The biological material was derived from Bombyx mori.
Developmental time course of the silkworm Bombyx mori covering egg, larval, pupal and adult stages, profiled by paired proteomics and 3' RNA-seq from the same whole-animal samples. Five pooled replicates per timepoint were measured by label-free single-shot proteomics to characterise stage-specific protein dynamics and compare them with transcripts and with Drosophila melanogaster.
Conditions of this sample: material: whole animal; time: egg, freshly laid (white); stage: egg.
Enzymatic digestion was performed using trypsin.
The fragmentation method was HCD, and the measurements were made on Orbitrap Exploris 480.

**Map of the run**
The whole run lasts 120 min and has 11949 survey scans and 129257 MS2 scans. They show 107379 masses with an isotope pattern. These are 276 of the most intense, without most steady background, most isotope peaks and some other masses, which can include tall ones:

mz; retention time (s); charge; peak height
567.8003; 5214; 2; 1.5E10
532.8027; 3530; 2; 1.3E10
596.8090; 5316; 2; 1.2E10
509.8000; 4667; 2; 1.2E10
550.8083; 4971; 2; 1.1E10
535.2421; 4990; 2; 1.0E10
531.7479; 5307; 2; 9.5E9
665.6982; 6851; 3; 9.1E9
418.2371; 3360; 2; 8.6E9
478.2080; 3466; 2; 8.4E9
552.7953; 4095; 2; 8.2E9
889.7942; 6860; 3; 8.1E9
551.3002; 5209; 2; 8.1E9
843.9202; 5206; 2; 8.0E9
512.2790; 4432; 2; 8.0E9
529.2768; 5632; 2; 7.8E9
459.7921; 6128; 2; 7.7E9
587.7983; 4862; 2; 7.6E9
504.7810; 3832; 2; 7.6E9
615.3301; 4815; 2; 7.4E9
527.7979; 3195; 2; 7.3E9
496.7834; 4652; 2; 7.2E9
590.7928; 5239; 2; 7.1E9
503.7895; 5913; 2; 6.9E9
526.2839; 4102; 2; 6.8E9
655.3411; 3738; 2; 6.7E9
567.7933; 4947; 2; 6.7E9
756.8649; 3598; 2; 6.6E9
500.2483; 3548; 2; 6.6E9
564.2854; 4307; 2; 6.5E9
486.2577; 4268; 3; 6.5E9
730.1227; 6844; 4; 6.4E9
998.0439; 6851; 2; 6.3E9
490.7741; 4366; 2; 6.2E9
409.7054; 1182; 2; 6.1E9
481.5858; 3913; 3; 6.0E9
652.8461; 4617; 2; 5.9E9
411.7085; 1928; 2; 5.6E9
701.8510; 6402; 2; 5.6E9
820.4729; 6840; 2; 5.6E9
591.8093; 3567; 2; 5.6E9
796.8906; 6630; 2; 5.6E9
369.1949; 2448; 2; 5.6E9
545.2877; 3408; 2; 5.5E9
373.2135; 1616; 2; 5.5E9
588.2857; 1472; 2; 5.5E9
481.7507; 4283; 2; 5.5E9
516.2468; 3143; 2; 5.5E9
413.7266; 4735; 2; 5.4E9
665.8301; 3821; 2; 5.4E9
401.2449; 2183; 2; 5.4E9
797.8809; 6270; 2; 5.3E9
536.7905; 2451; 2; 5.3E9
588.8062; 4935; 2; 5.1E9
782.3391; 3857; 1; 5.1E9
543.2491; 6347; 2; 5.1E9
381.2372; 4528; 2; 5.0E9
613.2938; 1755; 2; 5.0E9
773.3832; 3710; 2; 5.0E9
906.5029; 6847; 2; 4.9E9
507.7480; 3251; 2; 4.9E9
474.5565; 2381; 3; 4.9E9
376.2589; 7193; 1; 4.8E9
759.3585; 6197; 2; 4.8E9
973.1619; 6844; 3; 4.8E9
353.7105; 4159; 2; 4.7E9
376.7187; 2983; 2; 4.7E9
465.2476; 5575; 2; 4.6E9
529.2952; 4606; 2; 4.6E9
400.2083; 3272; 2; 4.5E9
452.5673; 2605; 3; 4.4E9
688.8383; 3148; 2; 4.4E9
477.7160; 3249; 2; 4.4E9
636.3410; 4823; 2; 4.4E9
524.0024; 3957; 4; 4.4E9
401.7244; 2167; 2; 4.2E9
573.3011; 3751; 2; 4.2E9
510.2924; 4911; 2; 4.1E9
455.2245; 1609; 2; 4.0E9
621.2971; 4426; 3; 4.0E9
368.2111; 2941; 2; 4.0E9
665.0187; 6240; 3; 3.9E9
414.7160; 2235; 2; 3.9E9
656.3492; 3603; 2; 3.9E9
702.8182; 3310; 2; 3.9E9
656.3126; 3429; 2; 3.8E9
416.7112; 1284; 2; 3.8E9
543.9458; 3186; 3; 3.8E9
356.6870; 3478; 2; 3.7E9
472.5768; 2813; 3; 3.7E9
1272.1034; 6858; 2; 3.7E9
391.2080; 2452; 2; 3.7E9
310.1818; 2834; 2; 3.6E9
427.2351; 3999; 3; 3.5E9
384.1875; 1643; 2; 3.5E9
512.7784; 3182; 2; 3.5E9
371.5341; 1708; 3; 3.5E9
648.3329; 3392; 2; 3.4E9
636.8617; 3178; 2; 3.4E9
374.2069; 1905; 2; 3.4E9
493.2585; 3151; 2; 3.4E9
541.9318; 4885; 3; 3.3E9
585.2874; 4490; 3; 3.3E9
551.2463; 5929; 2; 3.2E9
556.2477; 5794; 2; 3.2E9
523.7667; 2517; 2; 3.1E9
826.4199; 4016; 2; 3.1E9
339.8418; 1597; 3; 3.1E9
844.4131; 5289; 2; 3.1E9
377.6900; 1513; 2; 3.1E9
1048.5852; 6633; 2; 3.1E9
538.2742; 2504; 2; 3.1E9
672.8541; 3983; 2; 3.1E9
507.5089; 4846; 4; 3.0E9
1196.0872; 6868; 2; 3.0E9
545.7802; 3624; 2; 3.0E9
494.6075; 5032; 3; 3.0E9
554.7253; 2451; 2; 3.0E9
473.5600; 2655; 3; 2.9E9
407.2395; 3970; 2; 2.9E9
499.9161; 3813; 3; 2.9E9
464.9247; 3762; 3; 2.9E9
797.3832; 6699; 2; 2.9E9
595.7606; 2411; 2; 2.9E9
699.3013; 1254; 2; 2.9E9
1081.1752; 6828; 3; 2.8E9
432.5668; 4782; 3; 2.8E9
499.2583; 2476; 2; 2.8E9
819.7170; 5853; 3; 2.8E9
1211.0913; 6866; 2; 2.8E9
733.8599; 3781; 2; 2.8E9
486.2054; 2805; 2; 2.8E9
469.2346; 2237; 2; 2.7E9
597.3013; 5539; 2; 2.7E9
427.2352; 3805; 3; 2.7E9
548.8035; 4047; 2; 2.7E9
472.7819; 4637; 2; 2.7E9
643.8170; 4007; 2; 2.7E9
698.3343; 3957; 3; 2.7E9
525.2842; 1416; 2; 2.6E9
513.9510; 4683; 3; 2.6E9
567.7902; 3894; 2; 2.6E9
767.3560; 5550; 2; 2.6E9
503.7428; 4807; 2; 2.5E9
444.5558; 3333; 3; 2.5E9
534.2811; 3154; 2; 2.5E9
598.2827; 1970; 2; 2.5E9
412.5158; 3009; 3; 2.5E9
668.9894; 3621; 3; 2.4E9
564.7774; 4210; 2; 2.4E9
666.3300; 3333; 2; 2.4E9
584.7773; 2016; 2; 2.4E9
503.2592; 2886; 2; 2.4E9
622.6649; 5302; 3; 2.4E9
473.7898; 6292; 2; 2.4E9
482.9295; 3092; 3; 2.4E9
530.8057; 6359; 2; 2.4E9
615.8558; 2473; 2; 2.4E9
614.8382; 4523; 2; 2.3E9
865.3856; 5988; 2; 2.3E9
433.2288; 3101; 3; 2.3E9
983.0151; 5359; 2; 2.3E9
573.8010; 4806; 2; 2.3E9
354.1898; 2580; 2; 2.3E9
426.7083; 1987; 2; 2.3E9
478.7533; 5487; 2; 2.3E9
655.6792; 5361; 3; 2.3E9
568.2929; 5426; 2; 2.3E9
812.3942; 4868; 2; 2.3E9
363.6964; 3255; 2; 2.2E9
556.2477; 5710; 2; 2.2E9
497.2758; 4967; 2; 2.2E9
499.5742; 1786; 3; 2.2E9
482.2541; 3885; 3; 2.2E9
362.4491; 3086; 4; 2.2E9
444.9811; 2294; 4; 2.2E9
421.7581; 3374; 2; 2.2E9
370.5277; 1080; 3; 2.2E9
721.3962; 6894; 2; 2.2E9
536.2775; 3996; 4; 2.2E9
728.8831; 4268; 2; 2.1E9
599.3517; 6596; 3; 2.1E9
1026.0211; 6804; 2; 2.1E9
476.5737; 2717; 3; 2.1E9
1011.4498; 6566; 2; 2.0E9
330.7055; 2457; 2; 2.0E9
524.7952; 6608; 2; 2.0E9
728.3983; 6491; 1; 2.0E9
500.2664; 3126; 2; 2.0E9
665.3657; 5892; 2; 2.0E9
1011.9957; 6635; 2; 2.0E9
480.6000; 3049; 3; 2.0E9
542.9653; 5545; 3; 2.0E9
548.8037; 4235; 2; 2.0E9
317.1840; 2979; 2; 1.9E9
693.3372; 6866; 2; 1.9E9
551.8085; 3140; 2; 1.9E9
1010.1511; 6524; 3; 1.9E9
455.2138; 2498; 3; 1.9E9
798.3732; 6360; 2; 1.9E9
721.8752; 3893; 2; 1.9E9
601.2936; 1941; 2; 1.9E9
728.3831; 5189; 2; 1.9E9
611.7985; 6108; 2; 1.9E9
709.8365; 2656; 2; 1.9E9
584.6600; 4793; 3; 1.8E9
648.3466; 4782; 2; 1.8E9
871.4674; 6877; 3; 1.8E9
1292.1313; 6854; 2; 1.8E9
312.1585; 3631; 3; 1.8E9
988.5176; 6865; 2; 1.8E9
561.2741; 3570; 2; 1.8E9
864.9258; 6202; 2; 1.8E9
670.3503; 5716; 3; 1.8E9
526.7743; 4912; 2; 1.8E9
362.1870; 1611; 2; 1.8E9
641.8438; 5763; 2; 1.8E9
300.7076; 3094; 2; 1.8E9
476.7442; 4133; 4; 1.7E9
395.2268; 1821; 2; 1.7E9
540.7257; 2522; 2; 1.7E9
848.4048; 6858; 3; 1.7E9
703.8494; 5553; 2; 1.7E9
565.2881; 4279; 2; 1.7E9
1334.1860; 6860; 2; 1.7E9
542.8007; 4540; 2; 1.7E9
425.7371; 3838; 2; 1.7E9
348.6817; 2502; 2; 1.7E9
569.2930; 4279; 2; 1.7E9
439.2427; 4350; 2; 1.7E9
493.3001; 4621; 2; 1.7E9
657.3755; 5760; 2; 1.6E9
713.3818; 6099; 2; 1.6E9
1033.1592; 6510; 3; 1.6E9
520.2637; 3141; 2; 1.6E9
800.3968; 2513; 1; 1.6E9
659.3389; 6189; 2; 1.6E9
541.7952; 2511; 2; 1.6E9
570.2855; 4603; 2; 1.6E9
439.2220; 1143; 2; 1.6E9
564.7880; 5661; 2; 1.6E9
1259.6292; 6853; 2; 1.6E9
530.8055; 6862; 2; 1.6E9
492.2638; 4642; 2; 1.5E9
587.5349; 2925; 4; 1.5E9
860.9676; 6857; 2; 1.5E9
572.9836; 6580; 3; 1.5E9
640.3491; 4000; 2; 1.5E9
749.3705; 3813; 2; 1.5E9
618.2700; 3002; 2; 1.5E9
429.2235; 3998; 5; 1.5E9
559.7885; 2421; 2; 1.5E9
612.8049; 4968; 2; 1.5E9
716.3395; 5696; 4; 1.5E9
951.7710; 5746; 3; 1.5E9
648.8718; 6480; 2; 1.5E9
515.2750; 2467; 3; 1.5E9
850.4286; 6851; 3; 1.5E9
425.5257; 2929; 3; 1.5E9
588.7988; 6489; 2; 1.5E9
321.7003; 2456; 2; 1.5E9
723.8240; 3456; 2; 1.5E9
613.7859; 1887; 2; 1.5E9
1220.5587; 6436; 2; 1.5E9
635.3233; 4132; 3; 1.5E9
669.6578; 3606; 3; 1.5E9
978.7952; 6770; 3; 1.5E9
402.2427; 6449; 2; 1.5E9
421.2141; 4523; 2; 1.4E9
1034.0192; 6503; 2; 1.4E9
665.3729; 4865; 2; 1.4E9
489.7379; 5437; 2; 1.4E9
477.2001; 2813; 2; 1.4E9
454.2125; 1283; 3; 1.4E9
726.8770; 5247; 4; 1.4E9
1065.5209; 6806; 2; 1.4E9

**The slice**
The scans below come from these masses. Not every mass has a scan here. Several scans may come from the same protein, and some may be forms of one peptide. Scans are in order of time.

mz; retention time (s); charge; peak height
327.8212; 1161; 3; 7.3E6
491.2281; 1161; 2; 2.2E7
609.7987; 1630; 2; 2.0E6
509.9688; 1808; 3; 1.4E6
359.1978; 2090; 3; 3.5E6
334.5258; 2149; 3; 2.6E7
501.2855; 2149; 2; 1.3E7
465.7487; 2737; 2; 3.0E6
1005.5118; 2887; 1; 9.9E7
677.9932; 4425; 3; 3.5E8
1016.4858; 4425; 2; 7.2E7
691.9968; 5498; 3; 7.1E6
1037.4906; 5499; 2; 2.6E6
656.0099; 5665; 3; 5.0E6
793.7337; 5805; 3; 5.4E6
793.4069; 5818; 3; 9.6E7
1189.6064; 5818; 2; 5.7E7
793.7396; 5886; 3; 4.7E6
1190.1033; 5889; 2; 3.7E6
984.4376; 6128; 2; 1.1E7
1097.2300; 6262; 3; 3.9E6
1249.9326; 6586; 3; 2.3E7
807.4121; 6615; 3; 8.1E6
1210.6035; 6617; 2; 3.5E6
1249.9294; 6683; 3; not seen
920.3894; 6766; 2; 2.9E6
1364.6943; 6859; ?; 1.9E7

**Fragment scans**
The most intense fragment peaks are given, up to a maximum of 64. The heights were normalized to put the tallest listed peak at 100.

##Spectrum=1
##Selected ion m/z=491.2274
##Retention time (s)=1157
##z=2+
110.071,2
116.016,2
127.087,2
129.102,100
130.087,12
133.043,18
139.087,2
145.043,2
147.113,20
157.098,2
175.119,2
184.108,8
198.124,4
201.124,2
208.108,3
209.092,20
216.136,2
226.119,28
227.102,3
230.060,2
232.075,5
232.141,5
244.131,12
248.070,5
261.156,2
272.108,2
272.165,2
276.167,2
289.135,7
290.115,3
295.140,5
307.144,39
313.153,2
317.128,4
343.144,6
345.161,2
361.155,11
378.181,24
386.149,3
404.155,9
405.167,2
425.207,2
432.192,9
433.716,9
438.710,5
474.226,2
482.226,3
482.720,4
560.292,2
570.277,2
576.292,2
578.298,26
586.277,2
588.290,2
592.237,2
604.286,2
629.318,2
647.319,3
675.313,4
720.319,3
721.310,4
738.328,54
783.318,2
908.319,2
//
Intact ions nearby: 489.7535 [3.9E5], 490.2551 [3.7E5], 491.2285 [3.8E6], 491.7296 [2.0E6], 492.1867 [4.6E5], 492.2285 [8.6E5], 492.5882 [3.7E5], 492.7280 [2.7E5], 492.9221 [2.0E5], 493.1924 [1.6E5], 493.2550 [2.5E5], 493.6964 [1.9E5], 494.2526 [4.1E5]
Proposed peptide: DKC[Carbamidomethyl]SLAC[Carbamidomethyl]K
ID confidence: confident, 99%
Other possibilities: n/a
Protein: Apolipophorin protein (I, G1UIS8)
Ion assignments:
129.102 → y1-H2O
130.087 → y1-NH3
133.043 → immonium C(cam)
147.113 → y1
201.124 → internal SL
216.136 → a2
226.119 → b2-H2O
227.102 → b2-NH3
230.060 → internal C[Carbamidomethyl]S-H2O
232.075 → internal AC[Carbamidomethyl]
244.131 → b2
248.070 → internal C[Carbamidomethyl]S
289.135 → y2-H2O
290.115 → y2-NH3
307.144 → y2
345.161 → internal LAC[Carbamidomethyl]
361.155 → y3-NH3
378.181 → y3
386.149 → b3-H2O
432.192 → internal C[Carbamidomethyl]SLA
433.716 → y7^2+
482.226 → parent-H2O^2+
482.720 → parent-NH3^2+
560.292 → y5-H2O
578.298 → y5
647.319 → a6
675.313 → b6
720.319 → y6-H2O
738.328 → y6

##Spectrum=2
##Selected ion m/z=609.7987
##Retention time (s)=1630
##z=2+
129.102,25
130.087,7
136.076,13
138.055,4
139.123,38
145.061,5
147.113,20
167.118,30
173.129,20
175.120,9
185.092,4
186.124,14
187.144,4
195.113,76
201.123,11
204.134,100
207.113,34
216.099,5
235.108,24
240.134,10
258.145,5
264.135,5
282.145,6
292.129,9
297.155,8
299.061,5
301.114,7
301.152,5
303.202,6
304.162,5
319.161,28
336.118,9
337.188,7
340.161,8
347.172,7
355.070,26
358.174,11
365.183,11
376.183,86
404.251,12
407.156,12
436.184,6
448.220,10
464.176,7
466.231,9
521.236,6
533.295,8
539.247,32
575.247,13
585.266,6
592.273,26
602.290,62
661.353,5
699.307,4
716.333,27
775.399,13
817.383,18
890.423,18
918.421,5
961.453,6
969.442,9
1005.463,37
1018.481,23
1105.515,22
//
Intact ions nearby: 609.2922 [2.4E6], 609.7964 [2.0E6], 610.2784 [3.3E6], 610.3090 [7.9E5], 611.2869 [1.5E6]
Proposed peptide: LSGADNQETGVK
ID confidence: fairly confident, 90%
Other possibilities: n/a
Protein: Apolipophorin protein (I, G1UIS8)
Ion assignments:
129.102 → y1-H2O
130.087 → y1-NH3
147.113 → y1
173.129 → a2
201.123 → b2
240.134 → b3-H2O
258.145 → b3
303.202 → y3
404.251 → y4
533.295 → y5
661.353 → y6
775.399 → y7
890.423 → y8
961.453 → y9
1018.481 → y10
1105.515 → y11

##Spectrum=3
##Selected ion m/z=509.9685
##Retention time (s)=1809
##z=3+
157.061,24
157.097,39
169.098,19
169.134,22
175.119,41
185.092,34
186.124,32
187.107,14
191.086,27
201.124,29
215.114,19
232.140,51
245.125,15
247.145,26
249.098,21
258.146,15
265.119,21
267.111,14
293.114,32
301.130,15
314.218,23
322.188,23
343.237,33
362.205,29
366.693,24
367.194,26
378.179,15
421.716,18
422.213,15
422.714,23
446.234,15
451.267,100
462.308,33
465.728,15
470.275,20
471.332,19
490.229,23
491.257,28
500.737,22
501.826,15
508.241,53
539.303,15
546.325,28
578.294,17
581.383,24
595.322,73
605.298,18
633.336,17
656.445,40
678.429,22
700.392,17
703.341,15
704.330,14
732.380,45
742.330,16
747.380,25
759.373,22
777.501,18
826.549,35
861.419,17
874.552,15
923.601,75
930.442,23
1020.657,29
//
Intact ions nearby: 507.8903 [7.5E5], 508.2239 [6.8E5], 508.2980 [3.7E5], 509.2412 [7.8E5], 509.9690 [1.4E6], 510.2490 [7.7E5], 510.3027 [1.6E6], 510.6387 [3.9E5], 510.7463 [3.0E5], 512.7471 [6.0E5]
Proposed peptide: KYESPPGIK[Carbamidomethyl]KPVK
ID confidence: fairly confident, 85%
Other possibilities: other - doubtful, 15%
Protein: Apolipophorin protein (I, G1UIS8)
Ion assignments:
343.237 → y3
462.308 → y8^2+
471.332 → y4
490.229 → b4-H2O
508.241 → b4
605.298 → b5
633.336 → b11-NH3^2+
656.445 → y5
678.429 → internal PPGIK[Carbamidomethyl]K
700.392 → y12^2+
742.330 → b7-NH3
759.373 → b7
826.549 → y7
923.601 → y8
1020.657 → y9

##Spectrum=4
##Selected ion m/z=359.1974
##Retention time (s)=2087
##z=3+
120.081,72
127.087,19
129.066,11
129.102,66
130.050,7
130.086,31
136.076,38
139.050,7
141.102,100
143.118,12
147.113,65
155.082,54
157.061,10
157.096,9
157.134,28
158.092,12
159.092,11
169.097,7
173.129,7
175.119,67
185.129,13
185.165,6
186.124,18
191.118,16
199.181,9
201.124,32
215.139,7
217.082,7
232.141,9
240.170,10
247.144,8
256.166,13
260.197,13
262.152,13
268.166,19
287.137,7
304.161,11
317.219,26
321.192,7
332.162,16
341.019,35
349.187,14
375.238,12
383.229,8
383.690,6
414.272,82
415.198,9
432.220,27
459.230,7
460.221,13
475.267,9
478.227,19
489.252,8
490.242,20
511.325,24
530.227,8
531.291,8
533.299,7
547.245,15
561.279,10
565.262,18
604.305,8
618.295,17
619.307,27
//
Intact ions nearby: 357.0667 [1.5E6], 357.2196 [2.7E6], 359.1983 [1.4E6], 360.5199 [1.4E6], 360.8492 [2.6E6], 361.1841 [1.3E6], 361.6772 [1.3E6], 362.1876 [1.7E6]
Proposed peptide: K[Carbamidomethyl]YESPPGIK
ID confidence: leaning, 75%
Other possibilities: [Carbamidomethyl]-KYESPPGIK - doubtful, 10%
Protein: Apolipophorin protein (I, G1UIS8)
Ion assignments, assuming the first:
129.102 → y1-H2O
130.086 → y1-NH3
136.076 → immonium Y
147.113 → y1
256.166 → y5^2+
260.197 → y2
268.166 → internal PGI
317.219 → y3
321.192 → a2
332.162 → b2-NH3
349.187 → b2
414.272 → y4
460.221 → b3-H2O
478.227 → b3
511.325 → y5
565.262 → b4

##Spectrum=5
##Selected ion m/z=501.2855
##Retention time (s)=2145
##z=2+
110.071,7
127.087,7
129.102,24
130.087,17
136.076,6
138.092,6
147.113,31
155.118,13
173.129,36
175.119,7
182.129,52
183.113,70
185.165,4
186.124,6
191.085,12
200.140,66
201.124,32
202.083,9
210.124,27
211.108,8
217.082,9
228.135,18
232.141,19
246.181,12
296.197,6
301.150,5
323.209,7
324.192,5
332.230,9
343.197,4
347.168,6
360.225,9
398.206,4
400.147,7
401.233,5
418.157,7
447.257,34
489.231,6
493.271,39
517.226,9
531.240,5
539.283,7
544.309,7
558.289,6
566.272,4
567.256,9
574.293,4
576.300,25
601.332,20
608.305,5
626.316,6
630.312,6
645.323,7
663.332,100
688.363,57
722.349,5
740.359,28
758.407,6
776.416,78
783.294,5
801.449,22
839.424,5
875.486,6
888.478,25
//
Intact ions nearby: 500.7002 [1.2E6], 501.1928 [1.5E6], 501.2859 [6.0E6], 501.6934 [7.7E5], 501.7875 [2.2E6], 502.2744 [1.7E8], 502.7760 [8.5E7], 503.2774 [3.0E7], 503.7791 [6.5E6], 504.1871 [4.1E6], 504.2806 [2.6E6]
Proposed peptide: LSISGPDGKK
ID confidence: confident, 99%
Other possibilities: n/a
Protein: Apolipophorin protein (I, G1UIS8)
Ion assignments:
129.102 → y1-H2O
130.087 → y1-NH3
147.113 → y1
173.129 → a2
183.113 → b2-H2O
201.124 → b2
296.197 → b3-H2O
301.150 → internal DGK
332.230 → y3
398.206 → internal PDGK
447.257 → y4
544.309 → y5
601.332 → y6
688.363 → y7
801.449 → y8
888.478 → y9
Looks chimeric with: QVLSESNVK/2 at m/z 502.28, with b2 228.135, y2 246.181, y3 360.225, y5 576.300, y6 663.332, y7 776.416, y8 875.486

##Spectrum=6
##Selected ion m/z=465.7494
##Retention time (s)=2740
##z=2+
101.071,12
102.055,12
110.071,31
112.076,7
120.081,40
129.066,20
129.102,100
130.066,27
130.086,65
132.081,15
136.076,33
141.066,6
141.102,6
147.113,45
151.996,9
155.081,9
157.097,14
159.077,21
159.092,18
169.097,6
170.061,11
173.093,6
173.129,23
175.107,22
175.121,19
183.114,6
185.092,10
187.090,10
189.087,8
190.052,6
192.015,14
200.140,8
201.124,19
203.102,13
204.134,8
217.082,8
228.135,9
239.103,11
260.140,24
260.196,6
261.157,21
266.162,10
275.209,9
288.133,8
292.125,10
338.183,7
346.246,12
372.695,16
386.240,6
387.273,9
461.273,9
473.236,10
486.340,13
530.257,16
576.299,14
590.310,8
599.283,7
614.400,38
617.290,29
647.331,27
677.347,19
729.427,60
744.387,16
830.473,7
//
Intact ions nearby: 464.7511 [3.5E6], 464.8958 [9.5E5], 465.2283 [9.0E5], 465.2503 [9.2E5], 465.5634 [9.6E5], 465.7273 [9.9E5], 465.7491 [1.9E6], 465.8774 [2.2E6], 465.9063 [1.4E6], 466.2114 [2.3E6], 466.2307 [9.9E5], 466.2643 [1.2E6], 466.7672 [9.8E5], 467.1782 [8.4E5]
Relative to scan 5, this peptide measures about 71.07 Da lighter. The peaks in common include scan 5's b2 and y1. Shifted by that mass: that scan's y5 to 473.236 (y4 here), y6 to 530.257 (y5 here), y7 to 617.290 (y6 here).
Proposed peptide: LSISGPD[Carbamidomethyl]GK
ID confidence: leaning, 70%
Other possibilities: other - doubtful, 30%
Protein: Apolipophorin protein (I, G1UIS8), if the peptide is right
Ion assignments:
129.102 → y1-H2O
130.086 → y1-NH3
147.113 → y1
173.129 → a2
183.114 → b2-H2O
201.124 → b2
204.134 → y2
473.236 → y4
530.257 → y5
599.283 → y6-H2O
617.290 → y6

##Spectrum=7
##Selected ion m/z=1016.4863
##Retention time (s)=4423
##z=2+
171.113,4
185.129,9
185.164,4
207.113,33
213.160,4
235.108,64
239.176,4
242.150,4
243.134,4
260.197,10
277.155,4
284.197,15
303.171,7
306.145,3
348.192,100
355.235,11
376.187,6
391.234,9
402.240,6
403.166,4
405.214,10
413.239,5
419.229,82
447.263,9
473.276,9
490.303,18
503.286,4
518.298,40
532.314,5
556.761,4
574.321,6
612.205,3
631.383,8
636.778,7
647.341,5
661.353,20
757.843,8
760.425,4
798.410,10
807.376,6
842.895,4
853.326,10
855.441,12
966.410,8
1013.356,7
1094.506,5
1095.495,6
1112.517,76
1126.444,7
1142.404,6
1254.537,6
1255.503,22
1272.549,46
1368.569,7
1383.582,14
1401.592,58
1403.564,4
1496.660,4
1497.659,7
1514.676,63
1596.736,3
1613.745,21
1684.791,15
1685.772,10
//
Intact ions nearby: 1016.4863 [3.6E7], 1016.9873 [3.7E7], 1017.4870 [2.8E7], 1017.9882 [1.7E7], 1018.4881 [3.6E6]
Proposed peptide: AYLAVIEC[Carbamidomethyl]PC[Carbamidomethyl]GHSANEIK
ID confidence: confident, 99%
Other possibilities: n/a
Protein: a variant or close relative of Apolipophorin protein (I, G1UIS8)
Ion assignments:
171.113 → internal AV
185.129 → internal LA
185.164 → internal VI-CO
207.113 → a2
213.160 → internal VI
235.108 → b2
243.134 → internal IE
260.197 → y2
277.155 → internal YL
284.197 → internal LAV
348.192 → b3
391.234 → a4
403.166 → internal IEC[Carbamidomethyl]
413.239 → internal AVIE
419.229 → b4
447.263 → internal YLAV
490.303 → a5
503.286 → y4
518.298 → b5
556.761 → y10^2+
574.321 → y5
631.383 → b6
636.778 → y11^2+
661.353 → y6
757.843 → y13^2+
760.425 → b7
798.410 → y7
807.376 → y14^2+
842.895 → y15^2+
855.441 → y8
1094.506 → y10-H2O
1095.495 → y10-NH3
1112.517 → y10
1254.537 → y11-H2O
1272.549 → y11
1383.582 → y12-H2O
1401.592 → y12
1496.660 → y13-H2O
1497.659 → y13-NH3
1514.676 → y13
1613.745 → y14
1684.791 → y15

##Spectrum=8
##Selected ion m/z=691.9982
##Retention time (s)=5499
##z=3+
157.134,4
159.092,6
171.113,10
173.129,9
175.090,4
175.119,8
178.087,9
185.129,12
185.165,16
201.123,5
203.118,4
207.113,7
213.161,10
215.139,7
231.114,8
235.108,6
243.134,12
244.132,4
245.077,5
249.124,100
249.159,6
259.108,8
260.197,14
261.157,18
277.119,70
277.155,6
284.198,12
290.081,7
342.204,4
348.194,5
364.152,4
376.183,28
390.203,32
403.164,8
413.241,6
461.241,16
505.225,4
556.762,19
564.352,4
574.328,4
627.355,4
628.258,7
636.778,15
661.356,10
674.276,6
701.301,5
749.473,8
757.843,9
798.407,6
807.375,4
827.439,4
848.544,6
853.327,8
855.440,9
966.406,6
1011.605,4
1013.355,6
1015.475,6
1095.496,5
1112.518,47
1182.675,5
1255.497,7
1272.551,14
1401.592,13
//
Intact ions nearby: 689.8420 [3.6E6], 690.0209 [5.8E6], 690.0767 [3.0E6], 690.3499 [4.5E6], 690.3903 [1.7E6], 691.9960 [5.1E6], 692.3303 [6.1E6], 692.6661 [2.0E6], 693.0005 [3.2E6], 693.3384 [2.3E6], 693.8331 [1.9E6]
Against scan 7, the neutral mass is about 42.01 Da heavier. Shared peaks include that scan's y8, y10, y10^2+, y11, y11^2+, y12, y13^2+ and y14^2+. Shifted by that mass: that scan's b2 to 277.119, b3 to 390.203, b4 to 461.241.
Proposed peptide: [Acetyl]-AYLAVIEC[Carbamidomethyl]PC[Carbamidomethyl]GHSANEIK
ID confidence: leaning, 80%
Other possibilities: other - doubtful, 20%
Protein: a variant or close relative of Apolipophorin protein (I, G1UIS8), if the peptide is right
Ion assignments:
157.134 → internal LA-CO
171.113 → internal AV
185.129 → internal LA
185.165 → internal VI-CO
213.161 → internal VI
215.139 → internal IE-CO
243.134 → internal IE
249.124 → a2
249.159 → internal YL-CO
259.108 → b2-H2O
260.197 → y2
277.119 → b2
277.155 → internal YL
284.198 → internal LAV
290.081 → internal EC[Carbamidomethyl]
342.204 → internal VIE
348.194 → internal YLA
390.203 → b3
403.164 → internal IEC[Carbamidomethyl]
413.241 → internal AVIE
461.241 → b4
556.762 → y10^2+
636.778 → y11^2+
661.356 → y6
701.301 → y12^2+
757.843 → y13^2+
798.407 → y7
807.375 → y14^2+
855.440 → y8
1015.475 → y9
1095.496 → y10-NH3
1112.518 → y10
1272.551 → y11
1401.592 → y12

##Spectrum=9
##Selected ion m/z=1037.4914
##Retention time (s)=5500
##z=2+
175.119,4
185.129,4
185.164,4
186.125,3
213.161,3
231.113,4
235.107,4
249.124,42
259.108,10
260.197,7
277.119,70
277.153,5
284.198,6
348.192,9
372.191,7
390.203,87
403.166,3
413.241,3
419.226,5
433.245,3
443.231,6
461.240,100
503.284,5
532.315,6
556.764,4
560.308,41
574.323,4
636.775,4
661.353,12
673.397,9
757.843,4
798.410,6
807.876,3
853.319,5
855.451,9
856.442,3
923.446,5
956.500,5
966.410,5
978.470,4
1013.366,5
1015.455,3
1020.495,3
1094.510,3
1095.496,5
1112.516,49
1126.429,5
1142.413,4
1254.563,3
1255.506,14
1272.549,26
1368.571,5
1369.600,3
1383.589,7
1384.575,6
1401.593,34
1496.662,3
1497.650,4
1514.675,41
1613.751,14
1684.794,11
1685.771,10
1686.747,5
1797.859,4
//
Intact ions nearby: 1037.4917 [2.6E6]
Against scan 7, this peptide measures about 42.01 Da heavier. Shared peaks include scan 7's y10^2+, y11, y11^2+, y12, y13, y13^2+, y14 and y15. Shifted by that mass: that scan's b2 to 277.119, b3 to 390.203, b4 to 461.240, b5 to 560.308, b6 to 673.397.
Proposed peptide: [Acetyl]-AYLAVIEC[Carbamidomethyl]PC[Carbamidomethyl]GHSANEIK
ID confidence: fairly confident, 85%
Other possibilities: other - doubtful, 15%
Protein: a variant or close relative of Apolipophorin protein (I, G1UIS8)
Ion assignments:
185.129 → internal LA
185.164 → internal VI-CO
213.161 → internal VI
249.124 → a2
259.108 → b2-H2O
260.197 → y2
277.119 → b2
277.153 → internal YL
284.198 → internal LAV
348.192 → internal YLA
372.191 → b3-H2O
390.203 → b3
403.166 → internal IEC[Carbamidomethyl]
413.241 → internal AVIE
433.245 → a4
443.231 → b4-H2O
461.240 → b4
503.284 → y4
532.315 → a5
556.764 → y10^2+
560.308 → b5
574.323 → y5
636.775 → y11^2+
661.353 → y6
673.397 → b6
757.843 → y13^2+
798.410 → y7
1015.455 → y9
1094.510 → y10-H2O
1095.496 → y10-NH3
1112.516 → y10
1272.549 → y11
1383.589 → y12-H2O
1384.575 → y12-NH3
1401.593 → y12
1496.662 → y13-H2O
1497.650 → y13-NH3
1514.675 → y13
1613.751 → y14
1684.794 → y15
1797.859 → y16

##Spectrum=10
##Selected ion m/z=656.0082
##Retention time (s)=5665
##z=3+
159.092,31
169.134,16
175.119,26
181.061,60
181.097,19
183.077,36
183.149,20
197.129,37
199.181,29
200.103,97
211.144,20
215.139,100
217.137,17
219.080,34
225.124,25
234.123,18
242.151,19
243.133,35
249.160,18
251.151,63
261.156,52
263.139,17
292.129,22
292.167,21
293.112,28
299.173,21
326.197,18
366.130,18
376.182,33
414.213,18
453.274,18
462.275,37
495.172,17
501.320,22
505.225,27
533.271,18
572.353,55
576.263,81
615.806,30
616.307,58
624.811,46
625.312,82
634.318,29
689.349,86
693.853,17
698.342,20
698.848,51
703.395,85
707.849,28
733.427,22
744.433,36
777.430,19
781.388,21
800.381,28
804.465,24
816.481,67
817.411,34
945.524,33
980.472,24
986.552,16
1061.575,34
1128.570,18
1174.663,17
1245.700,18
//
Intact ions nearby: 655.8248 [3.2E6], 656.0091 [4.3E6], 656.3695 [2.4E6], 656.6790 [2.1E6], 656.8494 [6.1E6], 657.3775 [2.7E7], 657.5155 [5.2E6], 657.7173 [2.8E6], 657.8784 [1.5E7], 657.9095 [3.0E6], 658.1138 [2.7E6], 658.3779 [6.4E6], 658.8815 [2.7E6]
Proposed peptide: [Acetyl]-SIYKPILEYQLAEDGGK
ID confidence: fairly confident, 85%
Other possibilities: other - doubtful, 15%
Protein: a variant or close relative of Apolipophorin protein (I, G1UIS8)
Ion assignments:
215.139 → a2
225.124 → b2-H2O
243.133 → b2
261.156 → y3
376.182 → y4
453.274 → internal PILE
505.225 → y5
576.263 → y6
689.349 → y7
744.433 → b6
800.381 → y8-NH3
817.411 → y8
980.472 → y9
986.552 → b8

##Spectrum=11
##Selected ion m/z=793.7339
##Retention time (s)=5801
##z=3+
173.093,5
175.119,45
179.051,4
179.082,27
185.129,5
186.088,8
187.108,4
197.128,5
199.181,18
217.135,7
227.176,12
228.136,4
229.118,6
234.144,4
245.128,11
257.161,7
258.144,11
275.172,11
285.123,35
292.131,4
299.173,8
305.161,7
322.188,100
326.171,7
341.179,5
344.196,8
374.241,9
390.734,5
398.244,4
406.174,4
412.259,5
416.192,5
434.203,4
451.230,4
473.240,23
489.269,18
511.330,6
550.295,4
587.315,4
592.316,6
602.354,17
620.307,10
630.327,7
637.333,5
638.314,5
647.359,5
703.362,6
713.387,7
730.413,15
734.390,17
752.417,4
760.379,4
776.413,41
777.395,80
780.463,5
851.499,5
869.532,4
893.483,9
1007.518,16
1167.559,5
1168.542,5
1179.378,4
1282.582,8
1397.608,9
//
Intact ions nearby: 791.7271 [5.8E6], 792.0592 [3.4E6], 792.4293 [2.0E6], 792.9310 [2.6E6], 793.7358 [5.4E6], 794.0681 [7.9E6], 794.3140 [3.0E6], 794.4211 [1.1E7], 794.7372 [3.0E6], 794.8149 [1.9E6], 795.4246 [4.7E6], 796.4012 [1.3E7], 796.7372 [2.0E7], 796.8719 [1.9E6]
Proposed peptide: LLGQVSVTALDN[Deamidated]C[Carbamidomethyl]NYQLDVQK
ID confidence: confident, 98%
Other possibilities: n/a
Protein: Apolipophorin protein (I, G1UIS8)
Ion assignments:
199.181 → a2
227.176 → b2
257.161 → y2-H2O
258.144 → y2-NH3
275.172 → y2
299.173 → internal LGQ
374.241 → y3
398.244 → internal LGQV
406.174 → internal NYQ
412.259 → b4
489.269 → y4
511.330 → b5
602.354 → y5
713.387 → y6-NH3
730.413 → y6
780.463 → b8-H2O
851.499 → b9-H2O
893.483 → y7
1007.518 → y8
1167.559 → y9
1282.582 → y10
1397.608 → y11

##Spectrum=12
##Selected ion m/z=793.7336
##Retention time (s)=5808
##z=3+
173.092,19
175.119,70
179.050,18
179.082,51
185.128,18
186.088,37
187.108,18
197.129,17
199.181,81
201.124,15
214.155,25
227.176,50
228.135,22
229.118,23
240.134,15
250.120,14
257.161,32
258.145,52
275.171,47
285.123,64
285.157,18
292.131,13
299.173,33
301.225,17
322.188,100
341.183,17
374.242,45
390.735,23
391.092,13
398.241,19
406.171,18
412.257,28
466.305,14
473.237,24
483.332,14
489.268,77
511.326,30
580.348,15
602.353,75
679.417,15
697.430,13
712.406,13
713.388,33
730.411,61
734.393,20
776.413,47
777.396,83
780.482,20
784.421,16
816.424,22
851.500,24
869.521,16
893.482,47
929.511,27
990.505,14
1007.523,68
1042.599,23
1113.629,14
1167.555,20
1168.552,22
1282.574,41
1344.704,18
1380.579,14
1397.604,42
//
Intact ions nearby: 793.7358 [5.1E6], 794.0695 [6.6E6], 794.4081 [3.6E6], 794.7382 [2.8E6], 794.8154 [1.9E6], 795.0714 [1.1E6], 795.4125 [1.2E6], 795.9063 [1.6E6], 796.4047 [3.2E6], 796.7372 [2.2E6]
Same precursor as scan 11 and at about the same time. Shared peaks include scan 11's y4, y5, y6, y7, y8, y9, y10 and y11.
Proposed peptide: LLGQVSVTALDN[Deamidated]C[Carbamidomethyl]NYQLDVQK
ID confidence: confident, 98%
Other possibilities: n/a
Protein: Apolipophorin protein (I, G1UIS8)
Ion assignments:
173.092 → internal TA
185.128 → internal AL
186.088 → internal GQ
187.108 → internal VS
199.181 → a2
201.124 → internal VT
227.176 → b2
228.135 → internal QV
229.118 → internal LD
257.161 → y2-H2O
258.145 → y2-NH3
275.171 → y2
285.157 → internal GQV
292.131 → internal YQ
299.173 → internal LGQ
374.242 → y3
391.092 → internal DN[Deamidated]C[Carbamidomethyl]
398.241 → internal LGQV
406.171 → internal NYQ
412.257 → b4
483.332 → a5
489.268 → y4
511.326 → b5
580.348 → b6-H2O
602.353 → y5
679.417 → b7-H2O
697.430 → b7
712.406 → y6-H2O
713.388 → y6-NH3
730.411 → y6
851.500 → b9-H2O
869.521 → b9
893.482 → y7
990.505 → y8-NH3
1007.523 → y8
1167.555 → y9
1168.552 → y9 isotope
1282.574 → y10
1380.579 → y11-NH3
1397.604 → y11

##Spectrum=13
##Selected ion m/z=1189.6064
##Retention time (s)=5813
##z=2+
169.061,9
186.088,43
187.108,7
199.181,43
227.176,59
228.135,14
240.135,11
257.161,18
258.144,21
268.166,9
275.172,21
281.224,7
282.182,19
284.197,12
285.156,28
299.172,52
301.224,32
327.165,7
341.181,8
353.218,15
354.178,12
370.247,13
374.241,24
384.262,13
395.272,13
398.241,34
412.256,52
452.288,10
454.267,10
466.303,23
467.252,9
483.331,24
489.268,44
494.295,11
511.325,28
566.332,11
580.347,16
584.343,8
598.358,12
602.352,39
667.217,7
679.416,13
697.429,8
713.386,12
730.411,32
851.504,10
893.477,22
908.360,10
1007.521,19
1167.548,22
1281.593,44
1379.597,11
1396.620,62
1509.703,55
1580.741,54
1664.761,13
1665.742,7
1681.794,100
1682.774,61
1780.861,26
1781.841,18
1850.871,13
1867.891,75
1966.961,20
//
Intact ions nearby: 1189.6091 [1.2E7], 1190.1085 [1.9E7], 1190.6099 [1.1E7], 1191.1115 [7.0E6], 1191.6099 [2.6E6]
Compared with scan 12, this peptide measures about 0.98 Da lighter. Recurring here: that scan's y2, y3, y4, y5, y6, y7, y8 and y9. Shifted by that mass: scan 12's y10 to 1281.593, y11 to 1396.620.
Proposed peptide: LLGQVSVTALDNC[Carbamidomethyl]NYQLDVQK
ID confidence: confident, 99%
Other possibilities: n/a
Protein: Apolipophorin protein (I, G1UIS8)
Ion assignments:
186.088 → internal GQ
187.108 → internal VS
199.181 → a2
227.176 → b2
228.135 → internal QV
257.161 → y2-H2O
258.144 → y2-NH3
275.172 → y2
284.197 → b3
285.156 → internal GQV
299.172 → internal LGQ
374.241 → y3
384.262 → a4
398.241 → internal LGQV
412.256 → b4
483.331 → a5
489.268 → y4
494.295 → b5-NH3
511.325 → b5
580.347 → b6-H2O
584.343 → y5-H2O
598.358 → b6
602.352 → y5
679.416 → b7-H2O
697.429 → b7
713.386 → y6-NH3
730.411 → y6
851.504 → b9-H2O
893.477 → y7
1007.521 → y8
1167.548 → y9
1281.593 → y10
1379.597 → y11-NH3
1396.620 → y11
1509.703 → y12
1580.741 → y13
1664.761 → y14-NH3
1681.794 → y14
1780.861 → y15
1850.871 → y16-NH3
1867.891 → y16
1966.961 → y17

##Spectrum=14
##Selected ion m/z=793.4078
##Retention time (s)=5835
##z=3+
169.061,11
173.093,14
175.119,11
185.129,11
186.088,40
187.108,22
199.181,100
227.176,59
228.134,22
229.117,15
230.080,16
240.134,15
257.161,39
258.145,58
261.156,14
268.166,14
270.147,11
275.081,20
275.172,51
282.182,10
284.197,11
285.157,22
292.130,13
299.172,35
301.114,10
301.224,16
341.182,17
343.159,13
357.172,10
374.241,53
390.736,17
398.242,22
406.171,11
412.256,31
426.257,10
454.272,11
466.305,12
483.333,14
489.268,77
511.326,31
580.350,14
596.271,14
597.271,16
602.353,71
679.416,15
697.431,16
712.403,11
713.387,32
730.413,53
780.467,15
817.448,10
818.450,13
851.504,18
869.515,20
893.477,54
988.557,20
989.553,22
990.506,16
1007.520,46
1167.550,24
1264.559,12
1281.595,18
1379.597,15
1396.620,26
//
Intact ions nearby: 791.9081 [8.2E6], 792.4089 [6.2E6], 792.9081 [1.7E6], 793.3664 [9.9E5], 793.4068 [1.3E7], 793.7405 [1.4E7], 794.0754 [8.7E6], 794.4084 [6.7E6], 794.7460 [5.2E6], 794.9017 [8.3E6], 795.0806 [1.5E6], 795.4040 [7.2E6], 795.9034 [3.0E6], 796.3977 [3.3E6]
The same neutral mass as scan 13, at another charge and at about the same time. Shared peaks include that scan's y4, y5, y6, y7, y8, y9, y10 and y11.
Proposed peptide: LLGQVSVTALDNC[Carbamidomethyl]NYQLDVQK
ID confidence: confident, 99%
Other possibilities: n/a
Protein: Apolipophorin protein (I, G1UIS8)
Ion assignments:
173.093 → internal TA
185.129 → internal AL
186.088 → internal GQ
187.108 → internal VS
199.181 → a2
227.176 → b2
228.134 → internal QV
229.117 → internal LD
230.080 → internal DN
257.161 → y2-H2O
258.145 → y2-NH3
275.081 → internal NC[Carbamidomethyl]
275.172 → y2
284.197 → b3
285.157 → internal GQV
292.130 → internal YQ
299.172 → internal LGQ
343.159 → internal LDN
374.241 → y3
398.242 → internal LGQV
406.171 → internal NYQ
412.256 → b4
483.333 → a5
489.268 → y4
511.326 → b5
580.350 → b6-H2O
602.353 → y5
679.416 → b7-H2O
697.431 → b7
712.403 → y6-H2O
713.387 → y6-NH3
730.413 → y6
780.467 → b8-H2O
851.504 → b9-H2O
869.515 → b9
893.477 → y7
1007.520 → y8
1167.550 → y9
1264.559 → y10-NH3
1281.595 → y10
1379.597 → y11-NH3
1396.620 → y11

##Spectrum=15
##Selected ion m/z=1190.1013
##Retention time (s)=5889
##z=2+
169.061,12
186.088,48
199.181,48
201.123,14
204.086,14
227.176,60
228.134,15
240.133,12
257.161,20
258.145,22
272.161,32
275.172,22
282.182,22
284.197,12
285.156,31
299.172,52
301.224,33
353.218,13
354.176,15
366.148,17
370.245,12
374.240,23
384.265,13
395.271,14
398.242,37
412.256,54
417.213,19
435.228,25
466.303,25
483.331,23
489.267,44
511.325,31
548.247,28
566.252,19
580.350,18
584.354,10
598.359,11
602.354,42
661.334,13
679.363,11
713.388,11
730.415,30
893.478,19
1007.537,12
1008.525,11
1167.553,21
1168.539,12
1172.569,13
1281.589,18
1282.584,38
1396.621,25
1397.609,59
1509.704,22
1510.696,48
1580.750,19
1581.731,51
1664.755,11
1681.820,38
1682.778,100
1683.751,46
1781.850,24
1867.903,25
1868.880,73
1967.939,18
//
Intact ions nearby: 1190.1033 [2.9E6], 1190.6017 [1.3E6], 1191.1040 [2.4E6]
Same neutral mass as scan 11, in a different charge state. The peaks in common include scan 11's y3, y4, y5, y6, y7, y9, y10 and y11.
Proposed peptide: LLGQVSVTALDN[Deamidated]C[Carbamidomethyl]NYQLDVQK
ID confidence: fairly confident, 85%
Other possibilities: LLGQVSVTALDNC[Carbamidomethyl]N[Deamidated]YQLDVQK - doubtful, 15%
Protein: Apolipophorin protein (I, G1UIS8)
Ion assignments, assuming the first:
186.088 → internal GQ
199.181 → a2
201.123 → internal VT
227.176 → b2
228.134 → internal QV
257.161 → y2-H2O
258.145 → y2-NH3
272.161 → internal VTA
275.172 → y2
284.197 → b3
285.156 → internal GQV
299.172 → internal LGQ
374.240 → y3
384.265 → a4
398.242 → internal LGQV
412.256 → b4
483.331 → a5
489.267 → y4
511.325 → b5
580.350 → b6-H2O
598.359 → b6
602.354 → y5
713.388 → y6-NH3
730.415 → y6
893.478 → y7
1167.553 → y9
1282.584 → y10
1397.609 → y11
1510.696 → y12
1581.731 → y13
1664.755 → y14-H2O
1682.778 → y14
1781.850 → y15
1868.880 → y16
1967.939 → y17

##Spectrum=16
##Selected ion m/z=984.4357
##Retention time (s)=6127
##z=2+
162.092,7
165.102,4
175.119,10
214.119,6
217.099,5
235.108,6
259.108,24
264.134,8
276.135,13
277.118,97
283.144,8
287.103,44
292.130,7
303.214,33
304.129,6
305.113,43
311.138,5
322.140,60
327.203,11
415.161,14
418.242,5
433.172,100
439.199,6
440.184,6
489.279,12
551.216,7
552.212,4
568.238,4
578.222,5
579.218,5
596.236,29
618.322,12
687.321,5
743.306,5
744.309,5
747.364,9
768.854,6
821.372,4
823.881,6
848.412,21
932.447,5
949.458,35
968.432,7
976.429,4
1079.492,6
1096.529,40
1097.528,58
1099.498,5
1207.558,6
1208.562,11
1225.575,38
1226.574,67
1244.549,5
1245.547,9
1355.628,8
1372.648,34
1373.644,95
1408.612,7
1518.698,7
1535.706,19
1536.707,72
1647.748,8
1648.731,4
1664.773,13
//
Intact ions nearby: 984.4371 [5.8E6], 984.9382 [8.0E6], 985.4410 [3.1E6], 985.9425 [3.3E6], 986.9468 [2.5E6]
Proposed peptide: [Acetyl]-DFQYFEFTTEEADRK
ID confidence: leaning, 70%
Other possibilities: other - doubtful, 30%
Protein: a variant or close relative of Apolipophorin protein (I, G1UIS8), if the peptide is right
Ion assignments:
264.134 → internal QY-CO
276.135 → internal FQ
277.118 → a2
283.144 → internal YF-CO
287.103 → b2-H2O
292.130 → internal QY
303.214 → y2
305.113 → b2
311.138 → internal YF
415.161 → b3-H2O
418.242 → y3
433.172 → b3
439.199 → internal FQY
440.184 → internal YFE
489.279 → y4
568.238 → a4
578.222 → b4-H2O
596.236 → b4
618.322 → y5
743.306 → b5
747.364 → y6
848.412 → y7
949.458 → y8
1079.492 → y9-NH3
1096.529 → y9
1207.558 → y10-H2O
1225.575 → y10
1372.648 → y11
1535.706 → y12

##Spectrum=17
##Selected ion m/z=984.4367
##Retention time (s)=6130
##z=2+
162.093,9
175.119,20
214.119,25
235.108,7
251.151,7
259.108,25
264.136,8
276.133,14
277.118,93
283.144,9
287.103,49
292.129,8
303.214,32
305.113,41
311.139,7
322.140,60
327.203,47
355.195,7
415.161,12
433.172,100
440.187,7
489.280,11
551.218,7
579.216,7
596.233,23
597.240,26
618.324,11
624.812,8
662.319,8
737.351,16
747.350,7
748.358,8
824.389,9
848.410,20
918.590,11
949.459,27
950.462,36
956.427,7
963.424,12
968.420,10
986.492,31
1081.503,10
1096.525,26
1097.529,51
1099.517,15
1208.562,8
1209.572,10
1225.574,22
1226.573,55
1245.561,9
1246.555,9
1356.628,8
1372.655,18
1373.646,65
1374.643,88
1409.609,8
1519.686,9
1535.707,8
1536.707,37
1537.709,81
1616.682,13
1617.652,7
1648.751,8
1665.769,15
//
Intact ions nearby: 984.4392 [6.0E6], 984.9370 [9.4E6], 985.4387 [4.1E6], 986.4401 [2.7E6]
Proposed peptide: [Acetyl]-DFQYFEFTTEEADRK
ID confidence: tentative, 40%
Other possibilities: other - tentative, 60%
Protein: a variant or close relative of Apolipophorin protein (I, G1UIS8), if the peptide is right
Ion assignments:
277.118 → a2
287.103 → b2-H2O
303.214 → y2
305.113 → b2
415.161 → b3-H2O
433.172 → b3
489.280 → y4
579.216 → b4-NH3
596.233 → b4
618.324 → y5
747.350 → y6
848.410 → y7
949.459 → y8
1096.525 → y9
1208.562 → y10-NH3
1209.572 → y10-NH3 isotope
1225.574 → y10
1372.655 → y11
1535.707 → y12

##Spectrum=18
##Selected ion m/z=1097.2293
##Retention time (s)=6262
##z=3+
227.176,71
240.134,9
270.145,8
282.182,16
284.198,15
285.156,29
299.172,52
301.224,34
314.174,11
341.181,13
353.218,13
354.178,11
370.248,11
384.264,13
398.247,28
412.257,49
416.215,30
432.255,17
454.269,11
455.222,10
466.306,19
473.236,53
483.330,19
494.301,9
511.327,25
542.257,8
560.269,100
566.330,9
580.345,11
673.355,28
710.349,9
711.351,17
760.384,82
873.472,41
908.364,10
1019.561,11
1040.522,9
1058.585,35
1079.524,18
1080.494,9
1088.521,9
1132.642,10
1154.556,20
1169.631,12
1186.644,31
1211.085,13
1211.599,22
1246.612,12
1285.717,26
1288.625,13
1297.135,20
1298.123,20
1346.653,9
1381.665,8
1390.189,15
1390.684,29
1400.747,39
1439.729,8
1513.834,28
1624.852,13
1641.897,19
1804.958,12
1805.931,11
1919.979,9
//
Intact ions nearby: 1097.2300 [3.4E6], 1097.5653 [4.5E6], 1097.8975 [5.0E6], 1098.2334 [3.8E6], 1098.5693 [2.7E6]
Relative to scan 14, this peptide measures about 911.46 Da heavier. Shared peaks include that scan's b2, b3, b4 and b5. Shifted by that mass: that scan's y2 to 1186.644 (y11 here), y3 to 1285.717 (y12 here), y4 to 1400.747 (y13 here), y5 to 1513.834 (y14 here), y6 to 1641.897 (y15 here).
Proposed peptide: LLGQVSVTALDNC[Carbamidomethyl]NYQLDVQK[Carbamidomethyl]LSISGPDGK
ID confidence: fairly confident, 90%
Other possibilities: n/a
Protein: Apolipophorin protein (I, G1UIS8)
Ion assignments:
227.176 → b2
284.198 → b3
285.156 → internal GQV
299.172 → internal LGQ
384.264 → a4
412.257 → b4
416.215 → y4
455.222 → y5-H2O
473.236 → y5
483.330 → a5
494.301 → b5-NH3
511.327 → b5
542.257 → y6-H2O
560.269 → y6
580.345 → b6-H2O
673.355 → y7
760.384 → y8
873.472 → y9
1058.585 → y10
1088.521 → y19-NH3^2+
1154.556 → y20^2+
1169.631 → y11-NH3
1186.644 → y11
1211.085 → y21^2+
1246.612 → y22^2+
1285.717 → y12
1288.625 → y23-NH3^2+
1297.135 → y23^2+
1346.653 → y24^2+
1381.665 → y25-NH3^2+
1390.189 → y25^2+
1390.684 → y25^2+ isotope
1400.747 → y13
1439.729 → y26^2+
1513.834 → y14
1624.852 → y15-NH3
1641.897 → y15
1804.958 → y16

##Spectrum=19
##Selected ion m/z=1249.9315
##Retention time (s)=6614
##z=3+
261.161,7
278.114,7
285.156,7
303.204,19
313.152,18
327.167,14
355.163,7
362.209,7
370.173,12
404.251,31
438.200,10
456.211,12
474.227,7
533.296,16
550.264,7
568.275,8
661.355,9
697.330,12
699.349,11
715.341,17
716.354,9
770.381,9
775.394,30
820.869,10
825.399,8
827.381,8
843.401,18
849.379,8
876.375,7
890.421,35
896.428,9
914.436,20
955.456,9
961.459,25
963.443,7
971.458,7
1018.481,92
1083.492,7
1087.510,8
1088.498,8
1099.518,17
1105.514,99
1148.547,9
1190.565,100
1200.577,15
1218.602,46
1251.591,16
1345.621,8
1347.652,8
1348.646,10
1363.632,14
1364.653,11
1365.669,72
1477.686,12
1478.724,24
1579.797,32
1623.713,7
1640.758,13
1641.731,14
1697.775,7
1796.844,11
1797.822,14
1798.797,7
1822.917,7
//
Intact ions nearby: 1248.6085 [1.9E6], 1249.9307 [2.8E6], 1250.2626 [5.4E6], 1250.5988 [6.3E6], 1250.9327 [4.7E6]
Against scan 2, the neutral mass is about 2529.19 Da heavier. Shared peaks include that scan's y4, y5, y6, y7, y8, y9, y10 and y11.
Proposed peptide: GSPAGPTFQAGQTYNYGVEGSVTIFLSGADNQETGVK
ID confidence: confident, 99%
Other possibilities: n/a
Protein: Apolipophorin protein (I, G1UIS8)
Ion assignments:
261.161 → internal IF
278.114 → internal YN
285.156 → a4
303.204 → y3
313.152 → b4
327.167 → internal AGPT
362.209 → internal TIF
370.173 → b5
404.251 → y4
533.296 → y5
550.264 → b7-H2O
568.275 → b7
661.355 → y6
697.330 → b8-H2O
715.341 → b8
775.394 → y7
825.399 → b9-H2O
843.401 → b9
890.421 → y8
896.428 → b10-H2O
914.436 → b10
961.459 → y9
971.458 → b11
1018.481 → y10
1087.510 → y11-H2O
1088.498 → y11-NH3
1099.518 → b12
1105.514 → y11
1200.577 → b13
1218.602 → y12
1345.621 → b14-H2O
1347.652 → y13-H2O
1348.646 → y13-NH3
1363.632 → b14
1365.669 → y13
1477.686 → b15
1579.797 → y15
1623.713 → b16-NH3
1640.758 → b16
1697.775 → b17
1796.844 → b18
1822.917 → y18

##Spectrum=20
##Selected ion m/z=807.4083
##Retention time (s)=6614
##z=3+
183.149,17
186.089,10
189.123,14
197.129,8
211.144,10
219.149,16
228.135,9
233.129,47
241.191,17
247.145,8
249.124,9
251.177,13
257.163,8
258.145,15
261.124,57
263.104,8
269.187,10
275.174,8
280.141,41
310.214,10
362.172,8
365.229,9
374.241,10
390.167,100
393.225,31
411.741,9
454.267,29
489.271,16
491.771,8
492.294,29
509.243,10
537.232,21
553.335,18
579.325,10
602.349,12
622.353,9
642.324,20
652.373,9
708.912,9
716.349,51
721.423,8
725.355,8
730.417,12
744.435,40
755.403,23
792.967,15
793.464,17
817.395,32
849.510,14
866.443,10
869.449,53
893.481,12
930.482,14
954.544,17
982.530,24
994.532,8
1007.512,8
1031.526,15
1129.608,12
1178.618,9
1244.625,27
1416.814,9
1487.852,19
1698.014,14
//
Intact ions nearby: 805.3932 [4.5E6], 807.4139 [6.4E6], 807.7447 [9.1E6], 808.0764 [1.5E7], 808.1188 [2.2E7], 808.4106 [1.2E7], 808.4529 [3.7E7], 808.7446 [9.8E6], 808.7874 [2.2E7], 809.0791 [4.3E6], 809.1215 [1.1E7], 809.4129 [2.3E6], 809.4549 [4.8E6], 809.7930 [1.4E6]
Against scan 14, this peptide measures about 42.00 Da heavier. Shared peaks include scan 14's y2, y3, y4, y5, y6, y7 and y8. Shifted by that mass: scan 14's b4 to 454.267, b5 to 553.335.
Proposed peptide: [Acetyl]-LLGQVSVTALDNC[Carbamidomethyl]NYQLDVQK
ID confidence: fairly confident, 85%
Other possibilities: other - doubtful, 15%
Protein: Apolipophorin protein (I, G1UIS8)
Ion assignments:
241.191 → a2
251.177 → b2-H2O
257.163 → y2-H2O
258.145 → y2-NH3
269.187 → b2
275.174 → y2
374.241 → y3
454.267 → b4
489.271 → y4
553.335 → b5
602.349 → y5
622.353 → b6-H2O
721.423 → b7-H2O
730.417 → y6
893.481 → y7
1007.512 → y8

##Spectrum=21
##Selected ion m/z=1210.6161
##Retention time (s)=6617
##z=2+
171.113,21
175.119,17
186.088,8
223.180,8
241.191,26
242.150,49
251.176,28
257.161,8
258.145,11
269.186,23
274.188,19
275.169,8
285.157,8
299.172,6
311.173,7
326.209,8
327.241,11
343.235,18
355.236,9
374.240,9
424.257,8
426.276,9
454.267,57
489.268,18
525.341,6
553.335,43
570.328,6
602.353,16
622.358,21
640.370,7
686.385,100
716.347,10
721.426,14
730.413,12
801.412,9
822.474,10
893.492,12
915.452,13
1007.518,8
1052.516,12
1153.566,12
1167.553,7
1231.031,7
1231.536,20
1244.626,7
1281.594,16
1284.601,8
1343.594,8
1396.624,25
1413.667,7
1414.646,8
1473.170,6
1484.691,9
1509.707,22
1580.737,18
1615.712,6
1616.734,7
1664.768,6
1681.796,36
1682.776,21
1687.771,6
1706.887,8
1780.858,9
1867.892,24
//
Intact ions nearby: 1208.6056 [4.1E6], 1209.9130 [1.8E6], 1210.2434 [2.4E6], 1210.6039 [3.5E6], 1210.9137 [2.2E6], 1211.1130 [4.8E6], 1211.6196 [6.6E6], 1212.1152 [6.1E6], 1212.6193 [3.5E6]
The same neutral mass as scan 20, at another charge and at about the same time. The peaks in common include scan 20's b4, b5, y2, y3, y4, y5, y6 and y8.
Proposed peptide: [Acetyl]-LLGQVSVTALDNC[Carbamidomethyl]NYQLDVQK
ID confidence: fairly confident, 85%
Other possibilities: other - doubtful, 15%
Protein: Apolipophorin protein (I, G1UIS8)
Ion assignments:
171.113 → internal LG
186.088 → internal GQ
241.191 → a2
242.150 → internal QL
251.176 → b2-H2O
257.161 → y2-H2O
258.145 → y2-NH3
269.186 → b2
275.169 → y2
285.157 → internal GQV
299.172 → internal LGQ
326.209 → b3
374.240 → y3
426.276 → a4
454.267 → b4
489.268 → y4
525.341 → a5
553.335 → b5
602.353 → y5
622.358 → b6-H2O
640.370 → b6
721.426 → b7-H2O
730.413 → y6
822.474 → b8-H2O
1007.518 → y8
1167.553 → y9
1281.594 → y10
1396.624 → y11
1509.707 → y12
1580.737 → y13
1664.768 → y14-NH3
1681.796 → y14
1780.858 → y15
1867.892 → y16

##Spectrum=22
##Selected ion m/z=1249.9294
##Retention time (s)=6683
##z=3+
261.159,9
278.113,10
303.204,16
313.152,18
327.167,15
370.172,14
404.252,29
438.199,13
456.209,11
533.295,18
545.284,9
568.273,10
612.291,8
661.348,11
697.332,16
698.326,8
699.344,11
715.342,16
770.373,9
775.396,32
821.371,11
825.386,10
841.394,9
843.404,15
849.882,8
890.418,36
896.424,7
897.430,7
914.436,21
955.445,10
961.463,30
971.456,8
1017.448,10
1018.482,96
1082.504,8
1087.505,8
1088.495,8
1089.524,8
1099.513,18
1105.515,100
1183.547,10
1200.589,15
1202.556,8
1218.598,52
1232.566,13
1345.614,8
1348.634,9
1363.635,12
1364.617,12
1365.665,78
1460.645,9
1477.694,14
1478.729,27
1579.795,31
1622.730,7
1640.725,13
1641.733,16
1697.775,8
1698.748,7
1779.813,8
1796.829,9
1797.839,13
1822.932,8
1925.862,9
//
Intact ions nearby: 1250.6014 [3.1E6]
Same precursor as scan 19. The peaks in common include that scan's y8, y9, y10, y11, y12, y13, y15 and y18.
Proposed peptide: GSPAGPTFQAGQTYNYGVEGSVTIFLSGADNQETGVK
ID confidence: confident, 99%
Other possibilities: n/a
Protein: Apolipophorin protein (I, G1UIS8)
Ion assignments:
261.159 → internal IF
278.113 → internal YN
303.204 → y3
313.152 → b4
327.167 → internal AGPT
370.172 → b5
404.252 → y4
533.295 → y5
568.273 → b7
661.348 → y6
697.332 → b8-H2O
715.342 → b8
775.396 → y7
825.386 → b9-H2O
843.404 → b9
890.418 → y8
896.424 → b10-H2O
897.430 → b10-H2O isotope
914.436 → b10
961.463 → y9
971.456 → b11
1018.482 → y10
1082.504 → b12-NH3
1087.505 → y11-H2O
1088.495 → y11-NH3
1099.513 → b12
1105.515 → y11
1183.547 → b13-NH3
1200.589 → y12-H2O
1218.598 → y12
1345.614 → b14-H2O
1348.634 → y13-NH3
1363.635 → b14
1365.665 → y13
1460.645 → b15-NH3
1477.694 → b15
1478.729 → y14
1579.795 → y15
1622.730 → b16-H2O
1640.725 → b16
1641.733 → b16 isotope
1697.775 → b17
1779.813 → b18-NH3
1796.829 → b18
1797.839 → b18 isotope
1822.932 → y18
1925.862 → b19

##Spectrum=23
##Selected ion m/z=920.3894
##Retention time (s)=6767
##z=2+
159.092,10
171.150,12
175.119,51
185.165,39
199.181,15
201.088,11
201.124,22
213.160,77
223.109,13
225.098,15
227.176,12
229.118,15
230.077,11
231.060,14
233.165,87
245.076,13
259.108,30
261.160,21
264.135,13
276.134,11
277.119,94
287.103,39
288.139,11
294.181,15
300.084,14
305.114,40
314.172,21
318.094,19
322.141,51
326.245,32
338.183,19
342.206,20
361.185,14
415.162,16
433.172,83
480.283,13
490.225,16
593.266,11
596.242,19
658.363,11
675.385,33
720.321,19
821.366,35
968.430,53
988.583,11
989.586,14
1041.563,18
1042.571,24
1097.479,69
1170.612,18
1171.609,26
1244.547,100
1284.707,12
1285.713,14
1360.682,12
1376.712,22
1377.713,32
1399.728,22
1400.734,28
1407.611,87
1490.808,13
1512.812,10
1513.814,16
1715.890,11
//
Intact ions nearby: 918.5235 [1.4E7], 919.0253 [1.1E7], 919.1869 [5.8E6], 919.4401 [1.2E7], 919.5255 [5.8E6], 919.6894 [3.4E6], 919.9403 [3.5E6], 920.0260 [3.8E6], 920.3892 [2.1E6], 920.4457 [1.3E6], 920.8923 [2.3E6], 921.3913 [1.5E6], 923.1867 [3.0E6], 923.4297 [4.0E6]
Proposed peptide: [Acetyl]-DFQYFEFTTEEADR
ID confidence: leaning, 75%
Other possibilities: other - doubtful, 25%
Protein: a variant or close relative of Apolipophorin protein (I, G1UIS8), if the peptide is right
Ion assignments:
175.119 → y1
201.088 → internal EA
276.134 → internal FQ
277.119 → a2
287.103 → b2-H2O
305.114 → b2
361.185 → y3
415.162 → b3-H2O
433.172 → b3
490.225 → y4
596.242 → b4
720.321 → y6
821.366 → y7
968.430 → y8
1097.479 → y9
1244.547 → y10
1407.611 → y11

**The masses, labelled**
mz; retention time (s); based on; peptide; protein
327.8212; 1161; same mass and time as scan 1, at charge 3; DKC[Carbamidomethyl]SLAC[Carbamidomethyl]K; I
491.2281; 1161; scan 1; DKC[Carbamidomethyl]SLAC[Carbamidomethyl]K; I
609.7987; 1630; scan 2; LSGADNQETGVK; I
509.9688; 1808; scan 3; KYESPPGIK[Carbamidomethyl]KPVK; I
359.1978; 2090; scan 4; K[Carbamidomethyl]YESPPGIK (site uncertain); I
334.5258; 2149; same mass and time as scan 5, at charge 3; LSISGPDGKK; I
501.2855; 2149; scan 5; LSISGPDGKK; I
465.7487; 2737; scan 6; LSISGPD[Carbamidomethyl]GK (uncertain); I, if the peptide is right
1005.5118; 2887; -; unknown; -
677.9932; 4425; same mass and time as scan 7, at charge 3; AYLAVIEC[Carbamidomethyl]PC[Carbamidomethyl]GHSANEIK; a variant or close relative of I
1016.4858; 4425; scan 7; AYLAVIEC[Carbamidomethyl]PC[Carbamidomethyl]GHSANEIK; a variant or close relative of I
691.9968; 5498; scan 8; [Acetyl]-AYLAVIEC[Carbamidomethyl]PC[Carbamidomethyl]GHSANEIK (uncertain); a variant or close relative of I, if the peptide is right
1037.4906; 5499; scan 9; [Acetyl]-AYLAVIEC[Carbamidomethyl]PC[Carbamidomethyl]GHSANEIK; a variant or close relative of I
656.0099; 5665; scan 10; [Acetyl]-SIYKPILEYQLAEDGGK; a variant or close relative of I
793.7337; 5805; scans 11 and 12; LLGQVSVTALDN[Deamidated]C[Carbamidomethyl]NYQLDVQK; I
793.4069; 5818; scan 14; LLGQVSVTALDNC[Carbamidomethyl]NYQLDVQK; I
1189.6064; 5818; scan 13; LLGQVSVTALDNC[Carbamidomethyl]NYQLDVQK; I
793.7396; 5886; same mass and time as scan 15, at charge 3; LLGQVSVTALDN[Deamidated]C[Carbamidomethyl]NYQLDVQK (site uncertain); I
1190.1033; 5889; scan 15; LLGQVSVTALDN[Deamidated]C[Carbamidomethyl]NYQLDVQK (site uncertain); I
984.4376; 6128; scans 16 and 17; [Acetyl]-DFQYFEFTTEEADRK (uncertain); a variant or close relative of I, if the peptide is right
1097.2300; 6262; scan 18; LLGQVSVTALDNC[Carbamidomethyl]NYQLDVQK[Carbamidomethyl]LSISGPDGK; I
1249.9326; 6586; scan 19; GSPAGPTFQAGQTYNYGVEGSVTIFLSGADNQETGVK; I
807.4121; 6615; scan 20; [Acetyl]-LLGQVSVTALDNC[Carbamidomethyl]NYQLDVQK; I
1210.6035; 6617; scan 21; [Acetyl]-LLGQVSVTALDNC[Carbamidomethyl]NYQLDVQK; I
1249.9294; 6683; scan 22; GSPAGPTFQAGQTYNYGVEGSVTIFLSGADNQETGVK; I
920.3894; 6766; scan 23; [Acetyl]-DFQYFEFTTEEADR (uncertain); a variant or close relative of I, if the peptide is right
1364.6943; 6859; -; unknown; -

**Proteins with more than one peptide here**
- Scans 1, 2, 3, 4, 5, 7, 9, 10, 11, 12, 13, 14, 15, 18, 19, 20, 21 and 22: 10 peptides of Apolipophorin protein (I, G1UIS8) or of its close relatives. Scans 6, 8, 16, 17 and 23 may belong here too.